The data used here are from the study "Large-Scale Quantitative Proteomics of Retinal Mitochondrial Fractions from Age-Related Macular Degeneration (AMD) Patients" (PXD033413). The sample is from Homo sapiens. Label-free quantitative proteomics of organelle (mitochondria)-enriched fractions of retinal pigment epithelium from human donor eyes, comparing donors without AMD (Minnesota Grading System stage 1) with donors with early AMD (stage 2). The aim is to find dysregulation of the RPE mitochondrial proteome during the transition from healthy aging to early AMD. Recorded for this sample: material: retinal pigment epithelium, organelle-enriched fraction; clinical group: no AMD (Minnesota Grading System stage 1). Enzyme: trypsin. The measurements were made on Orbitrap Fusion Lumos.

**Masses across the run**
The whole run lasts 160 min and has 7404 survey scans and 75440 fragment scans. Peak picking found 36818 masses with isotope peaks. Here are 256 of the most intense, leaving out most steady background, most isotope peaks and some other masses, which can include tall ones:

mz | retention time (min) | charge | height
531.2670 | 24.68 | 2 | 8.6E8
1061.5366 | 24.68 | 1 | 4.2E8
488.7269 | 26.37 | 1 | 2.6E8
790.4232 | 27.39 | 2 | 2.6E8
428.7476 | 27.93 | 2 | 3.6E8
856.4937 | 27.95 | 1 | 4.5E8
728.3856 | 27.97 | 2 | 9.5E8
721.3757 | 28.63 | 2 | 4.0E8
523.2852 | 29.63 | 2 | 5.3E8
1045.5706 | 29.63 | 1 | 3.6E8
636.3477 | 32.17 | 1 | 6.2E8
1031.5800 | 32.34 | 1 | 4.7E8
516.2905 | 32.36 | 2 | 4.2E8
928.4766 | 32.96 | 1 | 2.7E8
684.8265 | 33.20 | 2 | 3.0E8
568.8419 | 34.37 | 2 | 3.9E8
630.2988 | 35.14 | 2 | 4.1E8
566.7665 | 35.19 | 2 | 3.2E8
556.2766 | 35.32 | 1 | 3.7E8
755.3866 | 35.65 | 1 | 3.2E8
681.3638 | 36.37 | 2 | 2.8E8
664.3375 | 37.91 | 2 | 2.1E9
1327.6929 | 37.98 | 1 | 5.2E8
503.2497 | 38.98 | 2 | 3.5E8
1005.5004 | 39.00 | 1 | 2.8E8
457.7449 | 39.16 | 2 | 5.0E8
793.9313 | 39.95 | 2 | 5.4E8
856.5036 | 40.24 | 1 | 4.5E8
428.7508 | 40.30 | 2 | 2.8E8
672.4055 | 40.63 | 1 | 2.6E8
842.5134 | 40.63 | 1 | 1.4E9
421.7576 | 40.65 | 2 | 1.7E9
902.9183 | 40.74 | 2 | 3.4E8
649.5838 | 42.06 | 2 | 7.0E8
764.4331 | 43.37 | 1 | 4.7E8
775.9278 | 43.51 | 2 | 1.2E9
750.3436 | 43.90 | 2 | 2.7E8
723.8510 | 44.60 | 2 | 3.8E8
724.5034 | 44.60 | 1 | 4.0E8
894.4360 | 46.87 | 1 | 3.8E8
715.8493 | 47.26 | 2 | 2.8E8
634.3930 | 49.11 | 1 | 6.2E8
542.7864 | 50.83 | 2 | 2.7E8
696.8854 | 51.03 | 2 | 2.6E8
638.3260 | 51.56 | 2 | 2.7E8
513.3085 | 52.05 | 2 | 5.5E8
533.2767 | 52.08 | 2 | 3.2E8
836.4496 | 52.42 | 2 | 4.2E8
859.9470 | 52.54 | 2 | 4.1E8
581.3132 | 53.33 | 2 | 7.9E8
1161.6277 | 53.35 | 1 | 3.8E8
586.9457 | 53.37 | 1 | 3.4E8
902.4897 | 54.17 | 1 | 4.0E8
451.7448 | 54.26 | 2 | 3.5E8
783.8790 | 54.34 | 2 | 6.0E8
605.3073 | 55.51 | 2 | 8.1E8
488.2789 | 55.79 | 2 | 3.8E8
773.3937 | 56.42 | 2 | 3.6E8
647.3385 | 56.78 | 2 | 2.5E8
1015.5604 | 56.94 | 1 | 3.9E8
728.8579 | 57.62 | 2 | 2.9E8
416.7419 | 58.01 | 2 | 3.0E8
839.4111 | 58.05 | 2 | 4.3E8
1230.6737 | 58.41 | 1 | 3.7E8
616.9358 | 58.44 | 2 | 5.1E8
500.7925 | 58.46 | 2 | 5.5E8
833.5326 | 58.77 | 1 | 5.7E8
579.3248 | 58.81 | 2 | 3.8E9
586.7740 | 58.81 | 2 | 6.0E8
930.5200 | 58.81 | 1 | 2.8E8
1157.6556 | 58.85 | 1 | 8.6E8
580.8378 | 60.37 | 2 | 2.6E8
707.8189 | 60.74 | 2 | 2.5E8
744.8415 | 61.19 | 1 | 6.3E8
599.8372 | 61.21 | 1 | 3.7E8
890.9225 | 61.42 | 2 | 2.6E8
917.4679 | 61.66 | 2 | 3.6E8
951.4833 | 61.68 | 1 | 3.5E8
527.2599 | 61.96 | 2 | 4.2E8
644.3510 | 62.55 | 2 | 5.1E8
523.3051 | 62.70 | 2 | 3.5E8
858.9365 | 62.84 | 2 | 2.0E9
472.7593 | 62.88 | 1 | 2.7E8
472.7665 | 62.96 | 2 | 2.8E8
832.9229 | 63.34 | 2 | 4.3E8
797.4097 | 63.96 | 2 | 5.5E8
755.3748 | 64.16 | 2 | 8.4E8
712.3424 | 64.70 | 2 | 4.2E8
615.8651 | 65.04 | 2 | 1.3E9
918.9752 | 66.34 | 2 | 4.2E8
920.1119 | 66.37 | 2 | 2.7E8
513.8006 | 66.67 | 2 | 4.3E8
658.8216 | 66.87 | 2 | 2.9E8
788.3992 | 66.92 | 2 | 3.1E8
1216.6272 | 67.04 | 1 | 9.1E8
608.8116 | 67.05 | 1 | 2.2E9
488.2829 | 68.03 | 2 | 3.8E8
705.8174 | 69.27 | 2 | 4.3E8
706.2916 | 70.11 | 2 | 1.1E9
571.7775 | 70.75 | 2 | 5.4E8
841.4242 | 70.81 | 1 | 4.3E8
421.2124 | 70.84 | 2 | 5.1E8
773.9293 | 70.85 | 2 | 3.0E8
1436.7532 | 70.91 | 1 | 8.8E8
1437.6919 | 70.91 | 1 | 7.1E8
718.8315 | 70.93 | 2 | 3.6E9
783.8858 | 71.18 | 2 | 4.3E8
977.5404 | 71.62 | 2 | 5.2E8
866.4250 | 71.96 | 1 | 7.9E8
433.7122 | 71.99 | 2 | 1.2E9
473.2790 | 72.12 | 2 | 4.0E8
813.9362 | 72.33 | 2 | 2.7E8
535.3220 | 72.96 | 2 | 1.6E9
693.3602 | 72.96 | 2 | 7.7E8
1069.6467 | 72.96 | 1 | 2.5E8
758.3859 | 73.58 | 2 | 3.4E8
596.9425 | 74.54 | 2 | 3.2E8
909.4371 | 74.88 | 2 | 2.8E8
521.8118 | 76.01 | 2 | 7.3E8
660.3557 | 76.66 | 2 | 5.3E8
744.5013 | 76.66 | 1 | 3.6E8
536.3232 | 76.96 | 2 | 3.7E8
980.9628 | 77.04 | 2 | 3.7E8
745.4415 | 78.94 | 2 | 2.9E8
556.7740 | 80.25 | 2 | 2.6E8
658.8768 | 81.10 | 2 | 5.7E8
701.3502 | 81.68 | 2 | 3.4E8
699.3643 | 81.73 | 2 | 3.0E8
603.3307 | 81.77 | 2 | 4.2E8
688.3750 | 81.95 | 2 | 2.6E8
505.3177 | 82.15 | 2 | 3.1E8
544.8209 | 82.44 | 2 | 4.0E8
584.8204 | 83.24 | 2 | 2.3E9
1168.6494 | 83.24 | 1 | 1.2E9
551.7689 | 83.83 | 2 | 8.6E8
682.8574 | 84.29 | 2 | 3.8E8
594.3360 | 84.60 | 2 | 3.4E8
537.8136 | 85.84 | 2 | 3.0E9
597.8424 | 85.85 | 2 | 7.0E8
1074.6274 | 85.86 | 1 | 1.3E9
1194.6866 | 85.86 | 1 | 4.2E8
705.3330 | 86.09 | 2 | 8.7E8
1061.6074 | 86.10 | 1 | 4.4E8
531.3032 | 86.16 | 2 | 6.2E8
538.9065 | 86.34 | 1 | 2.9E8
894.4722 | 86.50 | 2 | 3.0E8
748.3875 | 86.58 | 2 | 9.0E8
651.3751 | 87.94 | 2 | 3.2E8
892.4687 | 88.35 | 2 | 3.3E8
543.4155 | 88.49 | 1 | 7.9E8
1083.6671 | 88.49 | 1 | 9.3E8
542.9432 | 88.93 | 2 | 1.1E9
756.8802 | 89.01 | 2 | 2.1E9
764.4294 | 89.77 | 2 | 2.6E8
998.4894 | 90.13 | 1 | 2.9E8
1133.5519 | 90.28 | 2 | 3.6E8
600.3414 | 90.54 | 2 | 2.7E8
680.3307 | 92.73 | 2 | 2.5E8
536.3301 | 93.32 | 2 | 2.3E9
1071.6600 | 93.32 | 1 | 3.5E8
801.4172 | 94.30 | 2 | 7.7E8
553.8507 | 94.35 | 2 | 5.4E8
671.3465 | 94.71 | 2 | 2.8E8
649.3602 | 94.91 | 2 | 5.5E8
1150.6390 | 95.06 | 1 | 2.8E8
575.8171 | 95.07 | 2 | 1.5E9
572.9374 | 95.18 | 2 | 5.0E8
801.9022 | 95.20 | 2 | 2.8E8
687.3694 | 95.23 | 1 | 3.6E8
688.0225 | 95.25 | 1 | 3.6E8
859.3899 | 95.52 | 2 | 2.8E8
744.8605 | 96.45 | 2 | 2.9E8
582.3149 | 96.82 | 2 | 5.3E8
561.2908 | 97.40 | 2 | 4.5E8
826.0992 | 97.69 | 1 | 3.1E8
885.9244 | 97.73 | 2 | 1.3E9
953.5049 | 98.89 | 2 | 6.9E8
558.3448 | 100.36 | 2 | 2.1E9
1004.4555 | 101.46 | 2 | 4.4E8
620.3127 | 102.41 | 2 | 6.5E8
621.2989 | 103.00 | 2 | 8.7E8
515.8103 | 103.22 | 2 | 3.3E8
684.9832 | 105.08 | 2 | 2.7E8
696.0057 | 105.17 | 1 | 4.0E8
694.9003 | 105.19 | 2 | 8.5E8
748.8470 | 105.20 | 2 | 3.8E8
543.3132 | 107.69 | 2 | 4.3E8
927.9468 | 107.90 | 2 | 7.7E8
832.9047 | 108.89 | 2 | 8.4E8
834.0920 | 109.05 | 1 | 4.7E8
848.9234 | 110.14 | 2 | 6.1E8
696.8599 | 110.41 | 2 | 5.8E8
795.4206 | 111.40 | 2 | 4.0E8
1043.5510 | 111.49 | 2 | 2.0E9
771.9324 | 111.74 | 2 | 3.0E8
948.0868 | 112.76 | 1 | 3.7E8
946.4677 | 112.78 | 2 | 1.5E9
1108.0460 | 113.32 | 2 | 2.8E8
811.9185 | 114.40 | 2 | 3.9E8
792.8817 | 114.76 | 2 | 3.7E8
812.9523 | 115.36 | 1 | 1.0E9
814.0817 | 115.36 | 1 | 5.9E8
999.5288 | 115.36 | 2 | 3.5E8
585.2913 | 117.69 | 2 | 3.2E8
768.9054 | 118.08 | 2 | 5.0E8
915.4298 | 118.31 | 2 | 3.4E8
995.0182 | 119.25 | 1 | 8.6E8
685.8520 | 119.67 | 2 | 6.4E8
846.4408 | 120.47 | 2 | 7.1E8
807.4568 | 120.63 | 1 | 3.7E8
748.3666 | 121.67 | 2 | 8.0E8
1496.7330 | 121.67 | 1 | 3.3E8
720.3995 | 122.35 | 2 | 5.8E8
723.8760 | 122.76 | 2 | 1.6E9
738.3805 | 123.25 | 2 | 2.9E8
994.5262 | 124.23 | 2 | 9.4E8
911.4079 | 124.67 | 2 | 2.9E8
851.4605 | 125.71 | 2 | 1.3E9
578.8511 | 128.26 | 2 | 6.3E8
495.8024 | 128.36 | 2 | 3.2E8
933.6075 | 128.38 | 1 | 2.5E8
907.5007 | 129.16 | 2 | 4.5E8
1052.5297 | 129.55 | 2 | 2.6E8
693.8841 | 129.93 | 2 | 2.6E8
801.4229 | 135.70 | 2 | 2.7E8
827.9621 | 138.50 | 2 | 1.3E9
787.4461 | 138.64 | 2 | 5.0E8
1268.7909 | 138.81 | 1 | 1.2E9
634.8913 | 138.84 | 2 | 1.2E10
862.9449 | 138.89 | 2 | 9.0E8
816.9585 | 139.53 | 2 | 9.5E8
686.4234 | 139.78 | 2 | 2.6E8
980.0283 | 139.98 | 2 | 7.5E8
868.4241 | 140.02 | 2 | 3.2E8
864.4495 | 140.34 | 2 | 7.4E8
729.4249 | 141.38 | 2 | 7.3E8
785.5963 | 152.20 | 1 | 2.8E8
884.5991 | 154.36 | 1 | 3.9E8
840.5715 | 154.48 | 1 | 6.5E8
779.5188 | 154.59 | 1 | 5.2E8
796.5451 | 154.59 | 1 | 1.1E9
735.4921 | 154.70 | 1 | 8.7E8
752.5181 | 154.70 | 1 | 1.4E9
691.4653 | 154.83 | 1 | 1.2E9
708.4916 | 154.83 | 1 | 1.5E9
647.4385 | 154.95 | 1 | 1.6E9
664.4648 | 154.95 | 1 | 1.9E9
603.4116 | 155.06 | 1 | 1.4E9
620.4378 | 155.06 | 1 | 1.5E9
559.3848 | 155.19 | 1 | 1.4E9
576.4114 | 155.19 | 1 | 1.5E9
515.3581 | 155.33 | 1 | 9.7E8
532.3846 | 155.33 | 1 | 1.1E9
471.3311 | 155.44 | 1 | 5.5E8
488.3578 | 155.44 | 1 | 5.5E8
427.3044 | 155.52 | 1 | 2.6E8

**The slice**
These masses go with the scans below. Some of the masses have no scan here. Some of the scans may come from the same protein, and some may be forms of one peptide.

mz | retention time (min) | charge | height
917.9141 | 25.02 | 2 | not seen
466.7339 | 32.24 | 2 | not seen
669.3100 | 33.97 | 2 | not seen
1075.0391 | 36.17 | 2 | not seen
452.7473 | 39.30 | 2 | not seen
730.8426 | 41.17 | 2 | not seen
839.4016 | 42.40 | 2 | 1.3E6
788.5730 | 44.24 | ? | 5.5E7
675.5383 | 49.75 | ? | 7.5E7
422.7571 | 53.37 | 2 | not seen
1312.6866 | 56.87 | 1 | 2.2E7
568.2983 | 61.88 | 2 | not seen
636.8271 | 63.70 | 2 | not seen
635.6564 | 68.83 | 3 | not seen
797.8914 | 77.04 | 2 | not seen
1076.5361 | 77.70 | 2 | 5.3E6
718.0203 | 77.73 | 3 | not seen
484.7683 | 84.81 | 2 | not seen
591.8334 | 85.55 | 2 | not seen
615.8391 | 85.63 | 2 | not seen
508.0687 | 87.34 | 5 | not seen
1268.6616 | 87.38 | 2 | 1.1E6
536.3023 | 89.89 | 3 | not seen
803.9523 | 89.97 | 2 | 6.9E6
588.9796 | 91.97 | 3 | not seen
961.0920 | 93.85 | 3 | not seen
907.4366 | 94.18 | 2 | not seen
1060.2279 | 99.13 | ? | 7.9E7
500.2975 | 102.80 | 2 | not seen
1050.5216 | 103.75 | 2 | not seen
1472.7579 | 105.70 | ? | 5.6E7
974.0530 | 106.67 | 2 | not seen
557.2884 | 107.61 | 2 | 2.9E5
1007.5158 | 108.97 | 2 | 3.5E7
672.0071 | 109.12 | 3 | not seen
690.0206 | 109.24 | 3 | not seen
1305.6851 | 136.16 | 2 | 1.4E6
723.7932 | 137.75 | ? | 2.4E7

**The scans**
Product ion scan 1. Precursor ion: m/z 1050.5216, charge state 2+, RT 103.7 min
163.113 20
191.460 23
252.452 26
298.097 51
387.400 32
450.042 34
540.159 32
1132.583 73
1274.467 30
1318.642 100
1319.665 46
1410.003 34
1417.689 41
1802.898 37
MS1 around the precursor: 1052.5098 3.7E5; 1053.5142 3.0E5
Peak annotations:
298.097  b2
1132.583  y9
1318.642  y11
1417.689  y12
Candidates: {"HC[+57.0215]ALSLVGEPIMYPEINR as its M+1 isotope": 0.60}
Source protein: S-adenosyl-L-methionine-dependent tRNA 4-demethylwyosine synthase TYW1B (TYW1B, Q6NUM6) (or a close relative), if the peptide is right

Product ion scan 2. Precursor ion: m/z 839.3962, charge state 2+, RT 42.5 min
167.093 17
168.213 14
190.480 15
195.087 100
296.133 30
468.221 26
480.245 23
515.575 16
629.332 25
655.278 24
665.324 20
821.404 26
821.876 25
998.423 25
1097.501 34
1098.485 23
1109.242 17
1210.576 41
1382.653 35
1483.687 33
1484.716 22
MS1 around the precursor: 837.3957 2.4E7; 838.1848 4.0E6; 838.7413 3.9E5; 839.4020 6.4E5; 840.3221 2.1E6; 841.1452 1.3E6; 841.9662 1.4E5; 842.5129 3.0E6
Peak annotations:
167.093  a2
195.087  b2
296.133  b3
468.221  b5
655.278  y5
998.423  y8
1097.501  y9
1210.576  y10
1382.653  y12
1483.687  y13
Candidates: {"GHTTALVEDVC[+57.0215]QGYK": 0.90}
Source protein: E3 ubiquitin-protein ligase TRIM38 (TRIM38, O00635)

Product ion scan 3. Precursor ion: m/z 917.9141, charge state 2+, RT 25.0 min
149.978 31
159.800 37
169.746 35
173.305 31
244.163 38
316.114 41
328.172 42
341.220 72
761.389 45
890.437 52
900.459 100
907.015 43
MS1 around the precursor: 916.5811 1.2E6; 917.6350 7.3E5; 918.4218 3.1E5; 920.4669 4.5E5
Peak annotations:
761.389  y6
890.437  y7
Candidates: {"SDLNMQQQEEEEKAR": 0.60}
Source protein: Bridge-like lipid transfer protein family member 2 (BLTP2, Q14667), if the peptide is right

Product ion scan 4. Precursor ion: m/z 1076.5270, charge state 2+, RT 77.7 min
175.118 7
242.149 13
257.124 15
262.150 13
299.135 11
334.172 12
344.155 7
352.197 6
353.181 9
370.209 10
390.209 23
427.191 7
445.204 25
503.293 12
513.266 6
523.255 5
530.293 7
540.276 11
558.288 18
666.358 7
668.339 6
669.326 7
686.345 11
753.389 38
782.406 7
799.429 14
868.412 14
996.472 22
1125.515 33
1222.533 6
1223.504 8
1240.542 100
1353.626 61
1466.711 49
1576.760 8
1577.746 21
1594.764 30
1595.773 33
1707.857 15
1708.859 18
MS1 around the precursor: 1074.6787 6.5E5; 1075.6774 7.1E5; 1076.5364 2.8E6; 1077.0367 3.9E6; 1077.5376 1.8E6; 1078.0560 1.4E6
Peak annotations:
175.118  y1
242.149  int. QL
257.124  int. QQ
262.150  y2
299.135  b3-H2O
344.155  int. SQQ
370.209  int. QQL
390.209  y3
427.191  b4-H2O
445.204  b4
503.293  y4
530.293  a5
540.276  b5-H2O
558.288  b5
666.358  y5
668.339  b6-H2O
686.345  b6
753.389  y6
782.406  b7-NH3
799.429  b7
868.412  y7
996.472  y8
1125.515  y9
1222.533  y10-H2O
1223.504  y10-NH3
1240.542  y10
1353.626  y11
1466.711  y12
1576.760  y13-H2O
1577.746  y13-NH3
1594.764  y13
1595.773  y13 M+1
1707.857  y14
1708.859  y14 M+1
Candidates: {"TSQQLQLIDEQDSYIQSR": 0.99}
Source protein: Syntaxin-5 (STX5, Q13190)

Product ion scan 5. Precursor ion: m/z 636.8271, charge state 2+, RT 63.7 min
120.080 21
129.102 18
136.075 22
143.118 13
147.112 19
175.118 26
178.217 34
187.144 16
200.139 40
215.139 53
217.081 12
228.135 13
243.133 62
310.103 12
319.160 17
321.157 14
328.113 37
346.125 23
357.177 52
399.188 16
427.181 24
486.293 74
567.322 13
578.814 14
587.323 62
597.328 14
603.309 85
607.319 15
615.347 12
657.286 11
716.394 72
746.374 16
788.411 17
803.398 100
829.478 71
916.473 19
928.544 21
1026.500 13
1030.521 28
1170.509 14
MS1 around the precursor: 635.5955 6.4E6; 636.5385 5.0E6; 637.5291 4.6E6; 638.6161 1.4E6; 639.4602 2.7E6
Peak annotations:
129.102  y1-H2O
147.112  y1
215.139  a2
243.133  b2
357.177  b3
486.293  y4
597.328  y5-H2O
746.374  y6
803.398  y7
916.473  y8
1030.521  y9
Candidates: {"LENIGMEPLEK": 0.99}
Source protein: Trafficking protein particle complex subunit 9 (TRAPPC9, Q96Q05)
Apparently also in the isolation window: ESEVLIGNLGDK (2+, m/z 637.33): b2 217.081, y3 319.160, b3 346.125, y6 603.309, y7 716.394, y8 829.478, y9 928.544

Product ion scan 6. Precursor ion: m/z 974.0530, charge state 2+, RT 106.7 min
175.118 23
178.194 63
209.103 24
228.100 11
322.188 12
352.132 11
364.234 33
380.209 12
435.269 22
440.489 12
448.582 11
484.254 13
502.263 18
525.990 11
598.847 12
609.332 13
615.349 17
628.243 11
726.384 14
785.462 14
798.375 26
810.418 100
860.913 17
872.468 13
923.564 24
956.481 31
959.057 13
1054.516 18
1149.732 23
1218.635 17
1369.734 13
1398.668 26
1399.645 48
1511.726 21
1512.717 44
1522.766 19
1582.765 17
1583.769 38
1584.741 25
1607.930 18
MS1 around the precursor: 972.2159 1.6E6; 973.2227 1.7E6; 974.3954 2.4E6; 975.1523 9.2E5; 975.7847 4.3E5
Peak annotations:
175.118  y1
798.375  b8
923.564  y9
1149.732  y11
Candidates: {"SPRPTGSDLLPGAPILSLR": 0.60}
Source protein: Serine/threonine-protein kinase 11-interacting protein (STK11IP, Q8N1F8), if the peptide is right

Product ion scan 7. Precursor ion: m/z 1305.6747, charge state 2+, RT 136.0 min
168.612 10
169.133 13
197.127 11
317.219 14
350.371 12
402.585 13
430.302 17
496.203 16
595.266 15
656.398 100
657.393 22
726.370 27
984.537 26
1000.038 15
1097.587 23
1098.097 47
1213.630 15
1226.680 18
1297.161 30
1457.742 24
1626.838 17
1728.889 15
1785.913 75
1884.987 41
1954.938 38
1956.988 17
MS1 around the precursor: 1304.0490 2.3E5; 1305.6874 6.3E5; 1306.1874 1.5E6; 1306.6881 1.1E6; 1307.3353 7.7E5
Peak annotations:
169.133  int. PV-CO
197.127  int. PV
317.219  y3
430.302  y4
496.203  b5-H2O
595.266  b6-H2O
656.398  y6
726.370  b7
984.537  y9
1097.587  y21²⁺
1098.097  y21²⁺ M+1
1226.680  y11
1297.161  precursor-NH3²⁺
1457.742  y13
1728.889  y16
1785.913  y17
1884.987  y18
1954.938  b19
Candidates: {"GEETPVIVGSALC[+57.0215]ALEGRDPELGLK": 0.90}
Source protein: Elongation factor Tu, mitochondrial (TUFM, P49411)

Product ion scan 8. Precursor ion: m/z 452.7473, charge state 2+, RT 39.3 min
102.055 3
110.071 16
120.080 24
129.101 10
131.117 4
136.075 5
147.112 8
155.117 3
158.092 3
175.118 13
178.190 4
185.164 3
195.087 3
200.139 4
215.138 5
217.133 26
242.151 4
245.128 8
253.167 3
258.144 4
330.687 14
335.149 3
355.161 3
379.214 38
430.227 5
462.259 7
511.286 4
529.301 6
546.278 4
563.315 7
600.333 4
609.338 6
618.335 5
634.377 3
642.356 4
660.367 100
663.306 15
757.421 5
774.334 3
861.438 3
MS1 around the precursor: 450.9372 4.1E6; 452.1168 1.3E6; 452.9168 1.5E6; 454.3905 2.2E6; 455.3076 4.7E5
Peak annotations:
120.080  Imm-F
158.092  y1-NH3
175.118  y1
217.133  a2
245.128  b2
330.687  y6²⁺
379.214  y7²⁺
563.315  y5
642.356  y6-H2O
660.367  y6
757.421  y7
Candidates: {"FPPTSSLR": 0.99}
Source protein: Tripeptidyl-peptidase 1 (TPP1, O14773)

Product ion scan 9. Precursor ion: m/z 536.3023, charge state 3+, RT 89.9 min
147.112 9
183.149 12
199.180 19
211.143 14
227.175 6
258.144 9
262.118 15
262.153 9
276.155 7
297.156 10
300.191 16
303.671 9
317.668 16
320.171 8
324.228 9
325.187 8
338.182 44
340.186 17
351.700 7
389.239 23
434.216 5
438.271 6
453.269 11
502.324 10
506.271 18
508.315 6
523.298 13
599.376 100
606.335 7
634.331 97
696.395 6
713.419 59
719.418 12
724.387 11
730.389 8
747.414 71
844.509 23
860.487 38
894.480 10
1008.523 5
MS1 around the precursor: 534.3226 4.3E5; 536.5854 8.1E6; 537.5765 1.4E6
Peak annotations:
147.112  y1
183.149  int. PL-CO
199.180  int. LL-CO
211.143  int. PL
227.175  int. LL
258.144  y2-H2O
262.118  int. FN
276.155  y2
297.156  int. PAQ
300.191  y5²⁺
317.668  b6²⁺
320.171  b3-H2O
324.228  int. PLL
325.187  int. NPL
338.182  b3
389.239  y3
434.216  int. HPAQ
438.271  int. NPLL
453.269  int. PLLE
502.324  y4
506.271  b5
599.376  y5
606.335  a6
634.331  b6
696.395  y6-NH3
713.419  y6
719.418  a7
730.389  b7-NH3
747.414  b7
860.487  y7
894.480  b8
1008.523  b9
Candidates: {"SLHPAQIFNPLLEK": 0.99}
Source protein: Protein sel-1 homolog 3 (SEL1L3, Q68CR1)

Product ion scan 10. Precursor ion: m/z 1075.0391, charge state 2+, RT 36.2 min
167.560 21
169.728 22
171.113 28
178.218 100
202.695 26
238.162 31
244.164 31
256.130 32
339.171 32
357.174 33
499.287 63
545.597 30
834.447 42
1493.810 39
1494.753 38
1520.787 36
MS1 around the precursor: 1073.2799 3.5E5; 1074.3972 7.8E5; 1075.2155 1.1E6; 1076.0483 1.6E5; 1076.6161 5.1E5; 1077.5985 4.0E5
Peak annotations:
171.113  a2
244.164  y2
256.130  b3
339.171  b4-H2O
357.174  b4
499.287  y5
834.447  y8
Candidates: {"TPGTPGTPSYPRTPHTPGTPK as its M+2 isotope": 0.85}
Source protein: Microtubule-associated protein 2 (MAP2, P11137)

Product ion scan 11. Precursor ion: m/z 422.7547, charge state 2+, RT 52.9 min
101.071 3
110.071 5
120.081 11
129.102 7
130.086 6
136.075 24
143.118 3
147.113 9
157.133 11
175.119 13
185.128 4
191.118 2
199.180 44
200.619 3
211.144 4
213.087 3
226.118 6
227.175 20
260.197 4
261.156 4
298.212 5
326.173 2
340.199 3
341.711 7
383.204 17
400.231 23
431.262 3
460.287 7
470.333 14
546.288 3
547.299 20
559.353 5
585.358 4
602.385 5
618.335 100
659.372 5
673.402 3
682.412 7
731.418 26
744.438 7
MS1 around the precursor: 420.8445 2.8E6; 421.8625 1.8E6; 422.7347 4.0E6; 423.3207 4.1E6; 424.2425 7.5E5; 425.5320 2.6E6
Peak annotations:
101.071  Imm-Q
120.081  Imm-F
157.133  int. LA-CO
175.119  y1
185.128  int. LA
199.180  a2
226.118  int. PQ
227.175  b2
298.212  b3
383.204  y3-NH3
400.231  y3
547.299  y4
618.335  y5
731.418  y6
Candidates: {"ILAFPQR": 0.99}
Source protein: sn-1-specific diacylglycerol lipase ABHD11 (ABHD11, Q8NFV4)

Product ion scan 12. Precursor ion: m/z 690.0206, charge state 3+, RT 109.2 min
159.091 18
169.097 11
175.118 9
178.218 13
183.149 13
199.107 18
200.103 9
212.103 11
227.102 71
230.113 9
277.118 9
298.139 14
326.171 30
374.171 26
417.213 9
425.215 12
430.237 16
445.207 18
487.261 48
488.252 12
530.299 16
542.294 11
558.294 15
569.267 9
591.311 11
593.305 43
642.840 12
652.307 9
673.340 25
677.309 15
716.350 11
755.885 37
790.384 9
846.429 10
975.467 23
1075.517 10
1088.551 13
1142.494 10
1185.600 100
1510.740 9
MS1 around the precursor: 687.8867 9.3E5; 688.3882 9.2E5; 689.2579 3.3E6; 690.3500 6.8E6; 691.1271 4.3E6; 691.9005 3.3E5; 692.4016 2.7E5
Peak annotations:
169.097  b2
175.118  y1
199.107  int. PE-CO
227.102  int. PE
277.118  int. EF
298.139  b3
326.171  int. PEV
374.171  int. PEF
417.213  a4
425.215  y3
445.207  b4
530.299  a5
558.294  b5
593.305  y10²⁺
642.840  y11²⁺
677.309  y5
755.885  y13²⁺
790.384  y6
975.467  y8
1088.551  y9
1185.600  y10
1510.740  y13
Candidates: {"APEFLPEVPLGQLHDSYR": 0.99}
Source protein: Bridge-like lipid transfer protein family member 2 (BLTP2, Q14667)

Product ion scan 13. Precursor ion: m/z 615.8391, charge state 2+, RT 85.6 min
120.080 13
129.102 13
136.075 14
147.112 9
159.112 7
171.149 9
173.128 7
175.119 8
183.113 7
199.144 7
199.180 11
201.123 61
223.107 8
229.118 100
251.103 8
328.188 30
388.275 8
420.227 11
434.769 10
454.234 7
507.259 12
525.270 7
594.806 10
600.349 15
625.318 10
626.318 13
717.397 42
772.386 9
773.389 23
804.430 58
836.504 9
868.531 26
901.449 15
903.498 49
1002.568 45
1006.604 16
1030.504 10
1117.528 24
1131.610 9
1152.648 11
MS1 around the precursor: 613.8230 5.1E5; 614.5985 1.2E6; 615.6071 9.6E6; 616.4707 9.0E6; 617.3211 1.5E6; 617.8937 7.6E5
Peak annotations:
129.102  y1-H2O
147.112  y1
171.149  int. VV-CO
199.144  int. VV
201.123  a2
229.118  b2
328.188  b3
420.227  y3
507.259  y4
717.397  y6
804.430  y7
903.498  y8
1002.568  y9
1131.610  y10
Candidates: {"VEVVSPLSSWK": 0.99}
Source protein: GPI-anchor transamidase component PIGU (PIGU, Q9H490)

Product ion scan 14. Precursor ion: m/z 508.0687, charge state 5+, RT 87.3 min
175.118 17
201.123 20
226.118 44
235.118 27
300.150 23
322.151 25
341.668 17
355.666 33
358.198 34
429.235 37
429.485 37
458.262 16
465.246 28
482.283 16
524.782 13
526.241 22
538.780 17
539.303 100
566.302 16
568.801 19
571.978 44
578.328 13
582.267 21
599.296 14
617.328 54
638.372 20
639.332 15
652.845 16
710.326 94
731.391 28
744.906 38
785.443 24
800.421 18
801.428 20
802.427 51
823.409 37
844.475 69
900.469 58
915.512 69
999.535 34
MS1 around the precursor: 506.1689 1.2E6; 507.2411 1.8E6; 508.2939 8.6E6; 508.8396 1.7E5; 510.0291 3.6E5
Peak annotations:
175.118  y1
226.118  int. PQ
235.118  int. PH
322.151  b3
355.666  b6²⁺
482.283  y4
526.241  int. HPYQ
539.303  y5
568.801  y10²⁺
571.978  y16³⁺
578.328  int. PQALAP
582.267  b5
617.328  y11²⁺
638.372  y6
652.845  y12²⁺
710.326  b6
744.906  y14²⁺
785.443  y7
800.421  y15-NH3²⁺
823.409  b7
900.469  y8
999.535  y9
Candidates: {"SPHPYQLPQALAPHVDFVGGLHR": 0.99}
Source protein: Tripeptidyl-peptidase 1 (TPP1, O14773)

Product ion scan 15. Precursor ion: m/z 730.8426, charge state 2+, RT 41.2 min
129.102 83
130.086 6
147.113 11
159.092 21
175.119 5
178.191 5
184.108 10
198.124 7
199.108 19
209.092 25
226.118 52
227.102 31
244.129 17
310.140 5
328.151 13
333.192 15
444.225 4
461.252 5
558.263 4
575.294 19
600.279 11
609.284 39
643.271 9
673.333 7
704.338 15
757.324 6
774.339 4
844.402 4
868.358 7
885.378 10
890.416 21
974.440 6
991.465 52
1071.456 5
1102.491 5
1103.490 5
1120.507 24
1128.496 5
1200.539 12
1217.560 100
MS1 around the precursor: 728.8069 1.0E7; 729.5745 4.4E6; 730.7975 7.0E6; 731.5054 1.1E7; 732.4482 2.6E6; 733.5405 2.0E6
Peak annotations:
129.102  y1-H2O
130.086  y1-NH3
147.113  y1
159.092  Imm-W
226.118  b2-H2O
227.102  b2-NH3
244.129  b2
310.140  int. PET-H2O
328.151  int. PET
333.192  y2
444.225  y3-NH3
461.252  y3
558.263  y4-NH3
575.294  y4
600.279  y9-H2O²⁺
609.284  y9²⁺
643.271  int. PETWE
673.333  y10²⁺
704.338  y5
890.416  y6
974.440  y7-NH3
991.465  y7
1102.491  y8-H2O
1103.490  y8-NH3
1120.507  y8
1128.496  b9
1200.539  y9-NH3
1217.560  y9
Candidates: {"DKPETWENQWK": 0.99}
Source protein: Methylsterol monooxygenase 1 (MSMO1, Q15800)

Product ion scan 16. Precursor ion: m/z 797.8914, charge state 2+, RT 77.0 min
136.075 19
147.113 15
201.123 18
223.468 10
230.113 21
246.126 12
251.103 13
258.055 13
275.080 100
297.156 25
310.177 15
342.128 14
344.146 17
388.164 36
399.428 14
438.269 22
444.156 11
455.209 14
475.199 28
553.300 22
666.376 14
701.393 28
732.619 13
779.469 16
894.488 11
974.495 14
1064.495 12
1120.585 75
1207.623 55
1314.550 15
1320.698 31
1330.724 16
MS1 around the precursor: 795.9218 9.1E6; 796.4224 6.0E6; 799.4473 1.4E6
Peak annotations:
136.075  Imm-Y
147.113  y1
201.123  int. LS
258.055  b2-NH3
275.080  b2
310.177  y2
342.128  int. PED
388.164  b3
438.269  y3
455.209  int. PEDI
475.199  b4
553.300  y4
666.376  y5
779.469  y6
894.488  y7
1120.585  y9
1207.623  y10
1320.698  y11
Candidates: {"NC[+57.0215]LSPEDIIDKYK": 0.99}
Source protein: Trafficking protein particle complex subunit 9 (TRAPPC9, Q96Q05)

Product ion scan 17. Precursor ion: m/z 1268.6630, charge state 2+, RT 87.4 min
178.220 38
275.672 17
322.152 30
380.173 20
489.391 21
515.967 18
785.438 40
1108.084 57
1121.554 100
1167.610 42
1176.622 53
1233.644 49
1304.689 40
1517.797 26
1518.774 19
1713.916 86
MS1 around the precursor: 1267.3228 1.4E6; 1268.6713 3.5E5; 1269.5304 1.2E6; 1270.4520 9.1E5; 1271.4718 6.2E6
Peak annotations:
322.152  b3
785.438  y7
1108.084  y20²⁺
1167.610  y21-H2O²⁺
1176.622  y21²⁺
1233.644  y11
1304.689  y12
1713.916  y16
Candidates: {"SPHPYQLPQALAPHVDFVGGLHR": 0.90}
Source protein: Tripeptidyl-peptidase 1 (TPP1, O14773)

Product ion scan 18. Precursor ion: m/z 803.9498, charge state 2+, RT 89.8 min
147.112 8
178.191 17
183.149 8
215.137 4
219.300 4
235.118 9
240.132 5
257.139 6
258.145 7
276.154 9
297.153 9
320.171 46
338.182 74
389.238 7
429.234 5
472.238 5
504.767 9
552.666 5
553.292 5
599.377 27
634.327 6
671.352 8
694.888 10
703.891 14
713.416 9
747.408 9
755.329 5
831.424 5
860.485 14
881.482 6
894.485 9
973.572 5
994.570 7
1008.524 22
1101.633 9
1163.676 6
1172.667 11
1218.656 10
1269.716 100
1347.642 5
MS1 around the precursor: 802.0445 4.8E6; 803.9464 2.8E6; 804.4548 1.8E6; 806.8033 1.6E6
Same neutral mass as scan 9, in a different charge state and at about the same time. Shared peaks include scan 9's b8, b9, y1, y2, y3, y5, y6 and y7.
Peak annotations:
147.112  y1
235.118  int. HP
258.145  y2-H2O
276.154  y2
297.153  int. PAQ
320.171  b3-H2O
338.182  b3
389.238  y3
504.767  b9²⁺
553.292  b10²⁺
599.377  y5
634.327  b6
671.352  int. PAQIFN
694.888  y12-H2O²⁺
703.891  y12²⁺
713.416  y6
747.408  b7
860.485  y7
894.485  b8
973.572  y8
1008.524  b9
1101.633  y9
1172.667  y10
1218.656  b11
1269.716  y11
Candidates: {"SLHPAQIFNPLLEK": 0.99}
Source protein: Protein sel-1 homolog 3 (SEL1L3, Q68CR1)

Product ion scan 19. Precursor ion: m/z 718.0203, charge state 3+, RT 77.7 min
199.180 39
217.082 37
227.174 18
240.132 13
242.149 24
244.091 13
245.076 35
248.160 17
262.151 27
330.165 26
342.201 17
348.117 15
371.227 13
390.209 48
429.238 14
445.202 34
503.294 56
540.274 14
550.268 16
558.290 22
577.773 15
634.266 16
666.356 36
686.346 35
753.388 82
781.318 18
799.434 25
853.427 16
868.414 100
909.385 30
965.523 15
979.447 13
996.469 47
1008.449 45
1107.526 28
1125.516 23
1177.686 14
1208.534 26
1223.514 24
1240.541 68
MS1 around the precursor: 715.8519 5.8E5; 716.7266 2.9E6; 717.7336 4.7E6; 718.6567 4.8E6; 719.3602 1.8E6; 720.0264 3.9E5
Same neutral mass as scan 4, in a different charge state and at about the same time. Recurring here: that scan's y3, y4, y5, y6, y7, y8, y9 and y10.
Peak annotations:
199.180  int. LI-CO
217.082  int. DE-CO
227.174  int. LI
242.149  int. QL
244.091  int. QD
245.076  int. DE
262.151  y2
342.201  int. LID
390.209  y3
445.202  b4
503.294  y4
540.274  b5-H2O
558.290  b5
666.356  y5
686.346  b6
753.388  y6
799.434  b7
868.414  y7
979.447  y8-NH3
996.469  y8
1125.516  y9
1223.514  y10-NH3
1240.541  y10
Candidates: {"TSQQLQLIDEQDSYIQSR": 0.99}
Source protein: Syntaxin-5 (STX5, Q13190)

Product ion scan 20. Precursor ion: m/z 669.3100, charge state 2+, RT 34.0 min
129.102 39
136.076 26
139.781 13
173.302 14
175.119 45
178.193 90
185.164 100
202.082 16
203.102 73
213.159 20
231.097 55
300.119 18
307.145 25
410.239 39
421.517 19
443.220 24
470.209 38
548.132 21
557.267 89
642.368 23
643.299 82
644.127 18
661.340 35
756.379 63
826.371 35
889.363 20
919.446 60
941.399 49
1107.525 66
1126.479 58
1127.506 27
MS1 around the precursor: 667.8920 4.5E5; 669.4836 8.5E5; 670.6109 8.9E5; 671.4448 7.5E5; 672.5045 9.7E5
Peak annotations:
136.076  Imm-Y
175.119  y1
203.102  a2
231.097  b2
300.119  b3-H2O
443.220  y3
643.299  y5
756.379  y6
919.446  y7
1107.525  y9
Candidates: {"TESTYLAEMHR": 0.99}
Source protein: Protein Aster-B (GRAMD1B, Q3KR37)

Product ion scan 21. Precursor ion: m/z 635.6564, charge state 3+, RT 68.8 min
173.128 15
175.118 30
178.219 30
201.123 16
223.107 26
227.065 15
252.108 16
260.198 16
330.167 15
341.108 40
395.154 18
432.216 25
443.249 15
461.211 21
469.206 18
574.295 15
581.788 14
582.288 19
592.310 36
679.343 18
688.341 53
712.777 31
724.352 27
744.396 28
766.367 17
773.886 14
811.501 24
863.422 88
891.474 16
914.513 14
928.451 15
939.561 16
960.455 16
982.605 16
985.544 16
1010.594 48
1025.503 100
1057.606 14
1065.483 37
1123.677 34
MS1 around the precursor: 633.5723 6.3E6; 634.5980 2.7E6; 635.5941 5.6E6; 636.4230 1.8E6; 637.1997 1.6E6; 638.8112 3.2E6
Peak annotations:
173.128  a2
201.123  b2
330.167  b3
432.216  y8²⁺
443.249  b4
592.310  y5
679.343  y6
766.367  y7
863.422  y8
960.455  y9-H2O
1025.503  b10-NH3
1065.483  y10
Candidates: {"LSELVQAVSDPSSPQYGK": 0.90}
Source protein: Tripeptidyl-peptidase 1 (TPP1, O14773)

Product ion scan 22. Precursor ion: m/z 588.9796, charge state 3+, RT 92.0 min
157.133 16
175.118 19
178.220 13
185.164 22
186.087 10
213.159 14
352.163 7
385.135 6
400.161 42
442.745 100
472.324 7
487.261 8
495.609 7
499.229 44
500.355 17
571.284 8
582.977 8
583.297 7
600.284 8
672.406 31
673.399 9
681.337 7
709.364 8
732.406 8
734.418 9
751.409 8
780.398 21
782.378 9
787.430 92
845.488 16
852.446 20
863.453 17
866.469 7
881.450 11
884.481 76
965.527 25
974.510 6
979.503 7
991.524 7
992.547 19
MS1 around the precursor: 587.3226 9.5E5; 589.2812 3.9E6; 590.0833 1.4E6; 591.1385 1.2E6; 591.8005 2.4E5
Peak annotations:
175.118  y1
185.164  int. VL-CO
213.159  int. VL
352.163  int. DHV
385.135  int. PN[+0.9840]GD
400.161  b3
442.745  y8²⁺
499.229  b4
500.355  y4
582.977  precursor-H2O³⁺
672.406  y6
709.364  b6
780.398  b7
787.430  y7
866.469  y8-H2O
881.450  b8
884.481  y8
Candidates: {"FDHVPLATPN[+0.9840]GDVLIR": 0.40}
Source protein: ATP-binding cassette sub-family D member 3 (ABCD3, P28288), if the peptide is right

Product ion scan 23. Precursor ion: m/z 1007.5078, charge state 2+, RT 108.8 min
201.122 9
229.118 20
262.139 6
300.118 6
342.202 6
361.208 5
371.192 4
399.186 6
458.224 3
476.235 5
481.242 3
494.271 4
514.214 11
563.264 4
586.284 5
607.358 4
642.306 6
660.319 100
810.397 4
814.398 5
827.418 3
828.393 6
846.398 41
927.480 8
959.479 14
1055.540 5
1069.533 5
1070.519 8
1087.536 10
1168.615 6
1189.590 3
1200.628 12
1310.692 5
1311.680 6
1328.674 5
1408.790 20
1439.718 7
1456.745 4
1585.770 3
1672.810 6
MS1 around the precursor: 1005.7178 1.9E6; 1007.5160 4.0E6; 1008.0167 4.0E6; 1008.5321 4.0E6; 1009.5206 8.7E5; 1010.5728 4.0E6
Peak annotations:
201.122  a2
229.118  b2
262.139  y2
300.118  int. PSD
342.202  b3
361.208  y3
399.186  int. PSDV
458.224  y4-H2O
476.235  y4
514.214  int. PSDVD
563.264  y5
642.306  y6-H2O
660.319  y6
814.398  b7
828.393  y7-H2O
846.398  y7
927.480  b8
959.479  y8
1055.540  b9
1069.533  y9-H2O
1070.519  y9-NH3
1087.536  y9
1168.615  b10
1200.628  y10
1310.692  y11-H2O
1328.674  y11
1439.718  y12-NH3
1456.745  y12
1585.770  y13
1672.810  y14
Candidates: {"VELSEQQLQLWPSDVDK": 0.99}
Source protein: 2',3'-cyclic-nucleotide 3'-phosphodiesterase (CNP, P09543)

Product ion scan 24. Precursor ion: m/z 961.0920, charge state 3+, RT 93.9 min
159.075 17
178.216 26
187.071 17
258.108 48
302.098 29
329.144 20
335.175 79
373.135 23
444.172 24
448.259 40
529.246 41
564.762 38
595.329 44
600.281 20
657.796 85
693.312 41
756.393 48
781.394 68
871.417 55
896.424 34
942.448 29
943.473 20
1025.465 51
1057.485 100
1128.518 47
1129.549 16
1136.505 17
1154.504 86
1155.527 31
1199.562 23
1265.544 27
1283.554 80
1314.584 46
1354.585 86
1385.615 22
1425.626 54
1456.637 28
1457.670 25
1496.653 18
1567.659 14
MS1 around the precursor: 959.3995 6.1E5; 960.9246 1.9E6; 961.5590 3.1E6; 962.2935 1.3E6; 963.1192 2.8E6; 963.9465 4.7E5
Peak annotations:
159.075  int. DA-CO
187.071  int. DA
258.108  int. ADA
302.098  int. DAD
329.144  int. ADAA
335.175  y3
373.135  int. DADA
448.259  y4
529.246  b9²⁺
564.762  b10²⁺
595.329  y5
600.281  b11²⁺
657.796  b12²⁺
693.312  b13²⁺
756.393  b6
781.394  y7
871.417  b7
896.424  y8
942.448  b8
1025.465  y9
1057.485  b9
1128.518  b10
1136.505  y10-H2O
1154.504  y10
1199.562  b11
1265.544  y11-H2O
1283.554  y11
1314.584  b12
1354.585  y12
1385.615  b13
1425.626  y13
1456.637  b14
1496.653  y14
Candidates: {"LREEEVDADAADAAAAEEEDGEFLGMK": 0.99}
Source protein: Protein YIPF3 (YIPF3, Q9GZM5)

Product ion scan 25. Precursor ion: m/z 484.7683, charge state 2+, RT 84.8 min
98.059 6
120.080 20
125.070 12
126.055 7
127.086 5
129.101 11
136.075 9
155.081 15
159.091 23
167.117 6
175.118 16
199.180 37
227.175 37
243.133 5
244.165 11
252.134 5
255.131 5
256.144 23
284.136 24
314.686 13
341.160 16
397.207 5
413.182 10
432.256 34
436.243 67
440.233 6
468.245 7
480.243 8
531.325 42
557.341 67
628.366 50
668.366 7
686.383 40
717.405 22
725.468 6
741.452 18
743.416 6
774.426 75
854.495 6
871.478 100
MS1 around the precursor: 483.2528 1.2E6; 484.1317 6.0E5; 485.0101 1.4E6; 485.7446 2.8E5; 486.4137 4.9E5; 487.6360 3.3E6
Peak annotations:
127.086  int. PG-CO
155.081  int. PG
159.091  Imm-W
167.117  a2
175.118  y1
252.134  b3
341.160  int. PGW
432.256  y4
436.243  y8²⁺
531.325  y5
717.405  y6
774.426  y7
871.478  y8
Candidates: {"PPGWVSLGR": 0.99}
Source protein: Tripeptidyl-peptidase 1 (TPP1, O14773)

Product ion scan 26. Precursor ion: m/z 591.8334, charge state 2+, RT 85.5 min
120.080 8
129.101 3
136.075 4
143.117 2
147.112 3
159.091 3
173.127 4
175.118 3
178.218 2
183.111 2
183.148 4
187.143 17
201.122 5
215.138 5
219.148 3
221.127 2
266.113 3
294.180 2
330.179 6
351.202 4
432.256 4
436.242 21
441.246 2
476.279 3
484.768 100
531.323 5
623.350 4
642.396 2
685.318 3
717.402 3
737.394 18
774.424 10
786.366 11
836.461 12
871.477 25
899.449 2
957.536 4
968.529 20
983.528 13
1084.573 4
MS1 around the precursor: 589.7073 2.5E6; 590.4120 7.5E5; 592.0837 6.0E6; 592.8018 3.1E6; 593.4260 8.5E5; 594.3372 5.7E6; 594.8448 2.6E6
Compared with scan 25, the neutral mass is about 214.13 Da heavier. Shared peaks include that scan's y1, y4, y5, y6, y7, y8 and y8²⁺.
Peak annotations:
159.091  Imm-W
173.127  int. SL-CO
175.118  y1
183.111  int. SL-H2O
187.143  a2
201.122  int. SL
215.138  b2
294.180  b3-H2O
432.256  y4
436.242  y8²⁺
484.768  y9²⁺
531.323  y5
717.402  y6
774.424  y7
871.477  y8
968.529  y9
Candidates: {"TLPPGWVSLGR": 0.99}
Source protein: Tripeptidyl-peptidase 1 (TPP1, O14773)

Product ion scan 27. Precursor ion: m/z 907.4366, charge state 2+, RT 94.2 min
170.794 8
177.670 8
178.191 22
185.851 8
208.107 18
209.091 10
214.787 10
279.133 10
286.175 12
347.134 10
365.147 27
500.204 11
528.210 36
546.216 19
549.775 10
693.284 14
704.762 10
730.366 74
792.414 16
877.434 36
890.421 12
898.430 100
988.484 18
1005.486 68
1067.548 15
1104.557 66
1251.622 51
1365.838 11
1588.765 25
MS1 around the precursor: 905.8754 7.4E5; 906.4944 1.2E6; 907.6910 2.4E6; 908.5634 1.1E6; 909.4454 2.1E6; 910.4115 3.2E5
Peak annotations:
208.107  b2-H2O
209.091  b2-NH3
546.216  b5-NH3
693.284  b6-NH3
730.366  y6
877.434  y7
898.430  precursor-H2O²⁺
988.484  y8-NH3
1005.486  y8
1104.557  y9
1251.622  y10
1588.765  y13
Candidates: {"QPSSYFVQFPQAMQR": 0.90}
Source protein: Kynurenine--oxoglutarate transaminase 1 (KYAT1, Q16773)

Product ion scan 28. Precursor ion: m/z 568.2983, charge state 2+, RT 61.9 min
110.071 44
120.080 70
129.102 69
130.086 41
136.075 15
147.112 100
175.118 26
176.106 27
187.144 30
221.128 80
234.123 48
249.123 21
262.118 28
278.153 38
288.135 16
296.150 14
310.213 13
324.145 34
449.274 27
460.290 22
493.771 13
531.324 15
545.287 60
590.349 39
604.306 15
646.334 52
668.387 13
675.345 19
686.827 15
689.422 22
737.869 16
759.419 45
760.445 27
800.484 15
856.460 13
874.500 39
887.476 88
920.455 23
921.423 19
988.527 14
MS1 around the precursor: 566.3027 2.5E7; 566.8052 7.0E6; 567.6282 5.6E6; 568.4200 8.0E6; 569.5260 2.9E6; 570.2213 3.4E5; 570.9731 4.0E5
Peak annotations:
120.080  Imm-F
175.118  y1
221.128  a2
249.123  b2
278.153  a3
288.135  b3-H2O
545.287  y4
646.334  y5
759.419  y6
887.476  y8
988.527  y9
Candidates: {"FTGALTPLC[+57.0215]R": 0.99}
Source protein: Maestro heat-like repeat-containing protein family member 1 (MROH1, Q8NDA8)

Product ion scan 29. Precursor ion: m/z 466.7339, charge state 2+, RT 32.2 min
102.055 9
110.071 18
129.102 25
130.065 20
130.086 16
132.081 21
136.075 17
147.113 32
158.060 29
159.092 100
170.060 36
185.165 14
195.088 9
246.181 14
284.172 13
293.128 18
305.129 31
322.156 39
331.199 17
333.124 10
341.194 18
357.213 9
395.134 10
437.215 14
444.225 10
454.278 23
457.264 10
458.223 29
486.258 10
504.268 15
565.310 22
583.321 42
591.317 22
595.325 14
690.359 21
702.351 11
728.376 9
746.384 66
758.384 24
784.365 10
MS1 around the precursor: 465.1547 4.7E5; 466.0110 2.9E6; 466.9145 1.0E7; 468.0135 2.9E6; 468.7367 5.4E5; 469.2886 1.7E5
Peak annotations:
102.055  Imm-E
110.071  Imm-H
129.102  y1-H2O
130.086  y1-NH3
136.075  Imm-Y
147.113  y1
159.092  Imm-W
195.088  int. GH
284.172  y2
322.156  a2
341.194  y3
437.215  int. ELGH
454.278  y4
458.223  precursor-NH3²⁺
565.310  y5-H2O
583.321  y5
728.376  y6-H2O
746.384  y6
Candidates: {"WYELGHK": 0.99}
Source protein: Aspartyl/asparaginyl beta-hydroxylase (ASPH, Q12797)

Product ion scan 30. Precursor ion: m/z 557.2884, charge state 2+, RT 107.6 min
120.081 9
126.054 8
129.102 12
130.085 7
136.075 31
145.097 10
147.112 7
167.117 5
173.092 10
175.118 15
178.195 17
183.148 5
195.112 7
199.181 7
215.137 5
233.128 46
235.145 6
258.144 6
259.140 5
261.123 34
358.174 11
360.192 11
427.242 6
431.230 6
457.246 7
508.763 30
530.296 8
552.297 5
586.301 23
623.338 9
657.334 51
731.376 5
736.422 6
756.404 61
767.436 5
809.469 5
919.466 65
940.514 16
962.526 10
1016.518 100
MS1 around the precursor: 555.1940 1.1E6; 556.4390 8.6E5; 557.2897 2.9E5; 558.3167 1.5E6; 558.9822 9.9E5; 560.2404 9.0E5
Peak annotations:
120.081  Imm-F
136.075  Imm-Y
167.117  a2
175.118  y1
195.112  b2
233.128  int. PY-CO
259.140  y2-NH3
261.123  int. PY
358.174  b3
360.192  int. PYV
431.230  int. PYVA
457.246  b4
508.763  y8²⁺
586.301  y4
657.334  y5
756.404  y6
919.466  y7
1016.518  y8
Candidates: {"PPYVAYFTR": 0.99}
Source protein: Protein C-mannosyl-transferase DPY19L3 (DPY19L3, Q6ZPD9)

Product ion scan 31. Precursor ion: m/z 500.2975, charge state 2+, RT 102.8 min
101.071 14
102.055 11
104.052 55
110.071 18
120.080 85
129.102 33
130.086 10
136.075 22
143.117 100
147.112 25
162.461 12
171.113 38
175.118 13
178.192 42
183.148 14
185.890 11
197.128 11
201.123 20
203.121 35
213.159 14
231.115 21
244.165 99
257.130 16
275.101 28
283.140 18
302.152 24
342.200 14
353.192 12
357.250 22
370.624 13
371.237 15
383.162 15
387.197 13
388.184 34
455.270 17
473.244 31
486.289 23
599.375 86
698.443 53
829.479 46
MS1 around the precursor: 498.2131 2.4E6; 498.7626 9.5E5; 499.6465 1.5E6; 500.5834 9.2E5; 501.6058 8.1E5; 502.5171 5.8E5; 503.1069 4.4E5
Peak annotations:
102.055  Imm-E
104.052  Imm-M
129.102  y1-H2O
130.086  y1-NH3
143.117  a2
147.112  y1
171.113  b2
203.121  int. MV-CO
213.159  int. VL
231.115  int. MV
244.165  y2
302.152  b3
342.200  int. VLE
357.250  y3
473.244  int. MVLE
486.289  y4
599.375  y5
698.443  y6
829.479  y7
Candidates: {"GLMVLELPK": 0.99}
Source protein: Nuclear pore complex protein Nup88 (NUP88, Q99567)

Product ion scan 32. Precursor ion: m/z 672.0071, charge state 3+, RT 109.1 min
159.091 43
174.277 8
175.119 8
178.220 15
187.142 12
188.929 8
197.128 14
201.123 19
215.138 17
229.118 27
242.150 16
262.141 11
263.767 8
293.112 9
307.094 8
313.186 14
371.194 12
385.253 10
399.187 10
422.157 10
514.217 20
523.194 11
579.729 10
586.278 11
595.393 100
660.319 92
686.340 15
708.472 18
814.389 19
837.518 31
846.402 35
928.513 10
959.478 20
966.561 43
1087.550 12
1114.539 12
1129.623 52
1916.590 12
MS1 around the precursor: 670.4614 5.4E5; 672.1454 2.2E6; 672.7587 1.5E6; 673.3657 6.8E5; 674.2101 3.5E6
The same neutral mass as scan 23, in a different charge state and at about the same time. Recurring here: scan 23's b2, b7, y2, y6, y7, y8 and y9.
Peak annotations:
159.091  Imm-W
201.123  a2
229.118  b2
262.141  y2
399.187  int. PSDV
514.217  int. PSDVD
660.319  y6
686.340  b6
814.389  b7
846.402  y7
959.478  y8
1087.550  y9
Candidates: {"VELSEQQLQLWPSDVDK": 0.99}
Source protein: 2',3'-cyclic-nucleotide 3'-phosphodiesterase (CNP, P09543)

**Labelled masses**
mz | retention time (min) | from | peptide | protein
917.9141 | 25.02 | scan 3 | SDLNMQQQEEEEKAR (uncertain) | BLTP2, if the peptide is right
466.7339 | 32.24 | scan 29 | WYELGHK | ASPH
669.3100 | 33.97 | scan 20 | TESTYLAEMHR | GRAMD1B
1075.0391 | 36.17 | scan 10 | TPGTPGTPSYPRTPHTPGTPK as its M+2 isotope | MAP2
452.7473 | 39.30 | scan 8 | FPPTSSLR | TPP1
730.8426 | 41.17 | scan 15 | DKPETWENQWK | MSMO1
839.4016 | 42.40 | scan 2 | GHTTALVEDVC[+57.0215]QGYK | TRIM38
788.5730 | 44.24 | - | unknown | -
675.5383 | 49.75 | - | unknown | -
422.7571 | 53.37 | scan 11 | ILAFPQR | ABHD11
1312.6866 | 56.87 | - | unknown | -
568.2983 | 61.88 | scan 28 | FTGALTPLC[+57.0215]R | MROH1
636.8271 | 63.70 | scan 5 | LENIGMEPLEK | TRAPPC9
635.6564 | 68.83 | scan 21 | LSELVQAVSDPSSPQYGK | TPP1
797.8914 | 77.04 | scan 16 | NC[+57.0215]LSPEDIIDKYK | TRAPPC9
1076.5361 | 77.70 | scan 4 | TSQQLQLIDEQDSYIQSR | STX5
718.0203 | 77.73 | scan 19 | TSQQLQLIDEQDSYIQSR | STX5
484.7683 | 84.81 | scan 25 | PPGWVSLGR | TPP1
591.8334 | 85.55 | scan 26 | TLPPGWVSLGR | TPP1
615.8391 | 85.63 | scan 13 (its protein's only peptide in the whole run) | VEVVSPLSSWK | PIGU (rests on one peptide)
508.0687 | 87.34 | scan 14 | SPHPYQLPQALAPHVDFVGGLHR | TPP1
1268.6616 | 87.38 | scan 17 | SPHPYQLPQALAPHVDFVGGLHR | TPP1
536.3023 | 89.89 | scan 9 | SLHPAQIFNPLLEK | SEL1L3
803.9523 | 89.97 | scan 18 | SLHPAQIFNPLLEK | SEL1L3
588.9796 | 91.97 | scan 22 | FDHVPLATPN[+0.9840]GDVLIR (only a guess) | ABCD3, if the peptide is right
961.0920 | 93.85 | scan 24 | LREEEVDADAADAAAAEEEDGEFLGMK | YIPF3
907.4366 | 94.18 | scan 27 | QPSSYFVQFPQAMQR | KYAT1
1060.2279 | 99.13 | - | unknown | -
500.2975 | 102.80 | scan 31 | GLMVLELPK | NUP88
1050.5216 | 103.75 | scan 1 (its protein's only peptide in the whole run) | HC[+57.0215]ALSLVGEPIMYPEINR as its M+1 isotope (uncertain) | TYW1B (or a close relative), if the peptide is right (rests on one peptide)
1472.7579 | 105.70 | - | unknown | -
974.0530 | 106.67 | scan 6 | SPRPTGSDLLPGAPILSLR (uncertain) | STK11IP, if the peptide is right
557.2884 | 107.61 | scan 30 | PPYVAYFTR | DPY19L3
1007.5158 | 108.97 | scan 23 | VELSEQQLQLWPSDVDK | CNP
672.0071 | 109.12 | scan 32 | VELSEQQLQLWPSDVDK | CNP
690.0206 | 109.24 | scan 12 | APEFLPEVPLGQLHDSYR | BLTP2
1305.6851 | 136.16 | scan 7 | GEETPVIVGSALC[+57.0215]ALEGRDPELGLK | TUFM
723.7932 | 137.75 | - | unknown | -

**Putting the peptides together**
- Scans 5 and 16: 2 peptides of Trafficking protein particle complex subunit 9 (TRAPPC9, Q96Q05). These scans cover residues 316-328 and 738-748 of its 1148 residues.
- Scans 8, 14, 17, 21, 25 and 26: 5 peptides of Tripeptidyl-peptidase 1 (TPP1, O14773). These scans cover residues 30-40, 61-78 and 153-183 of its 563 residues.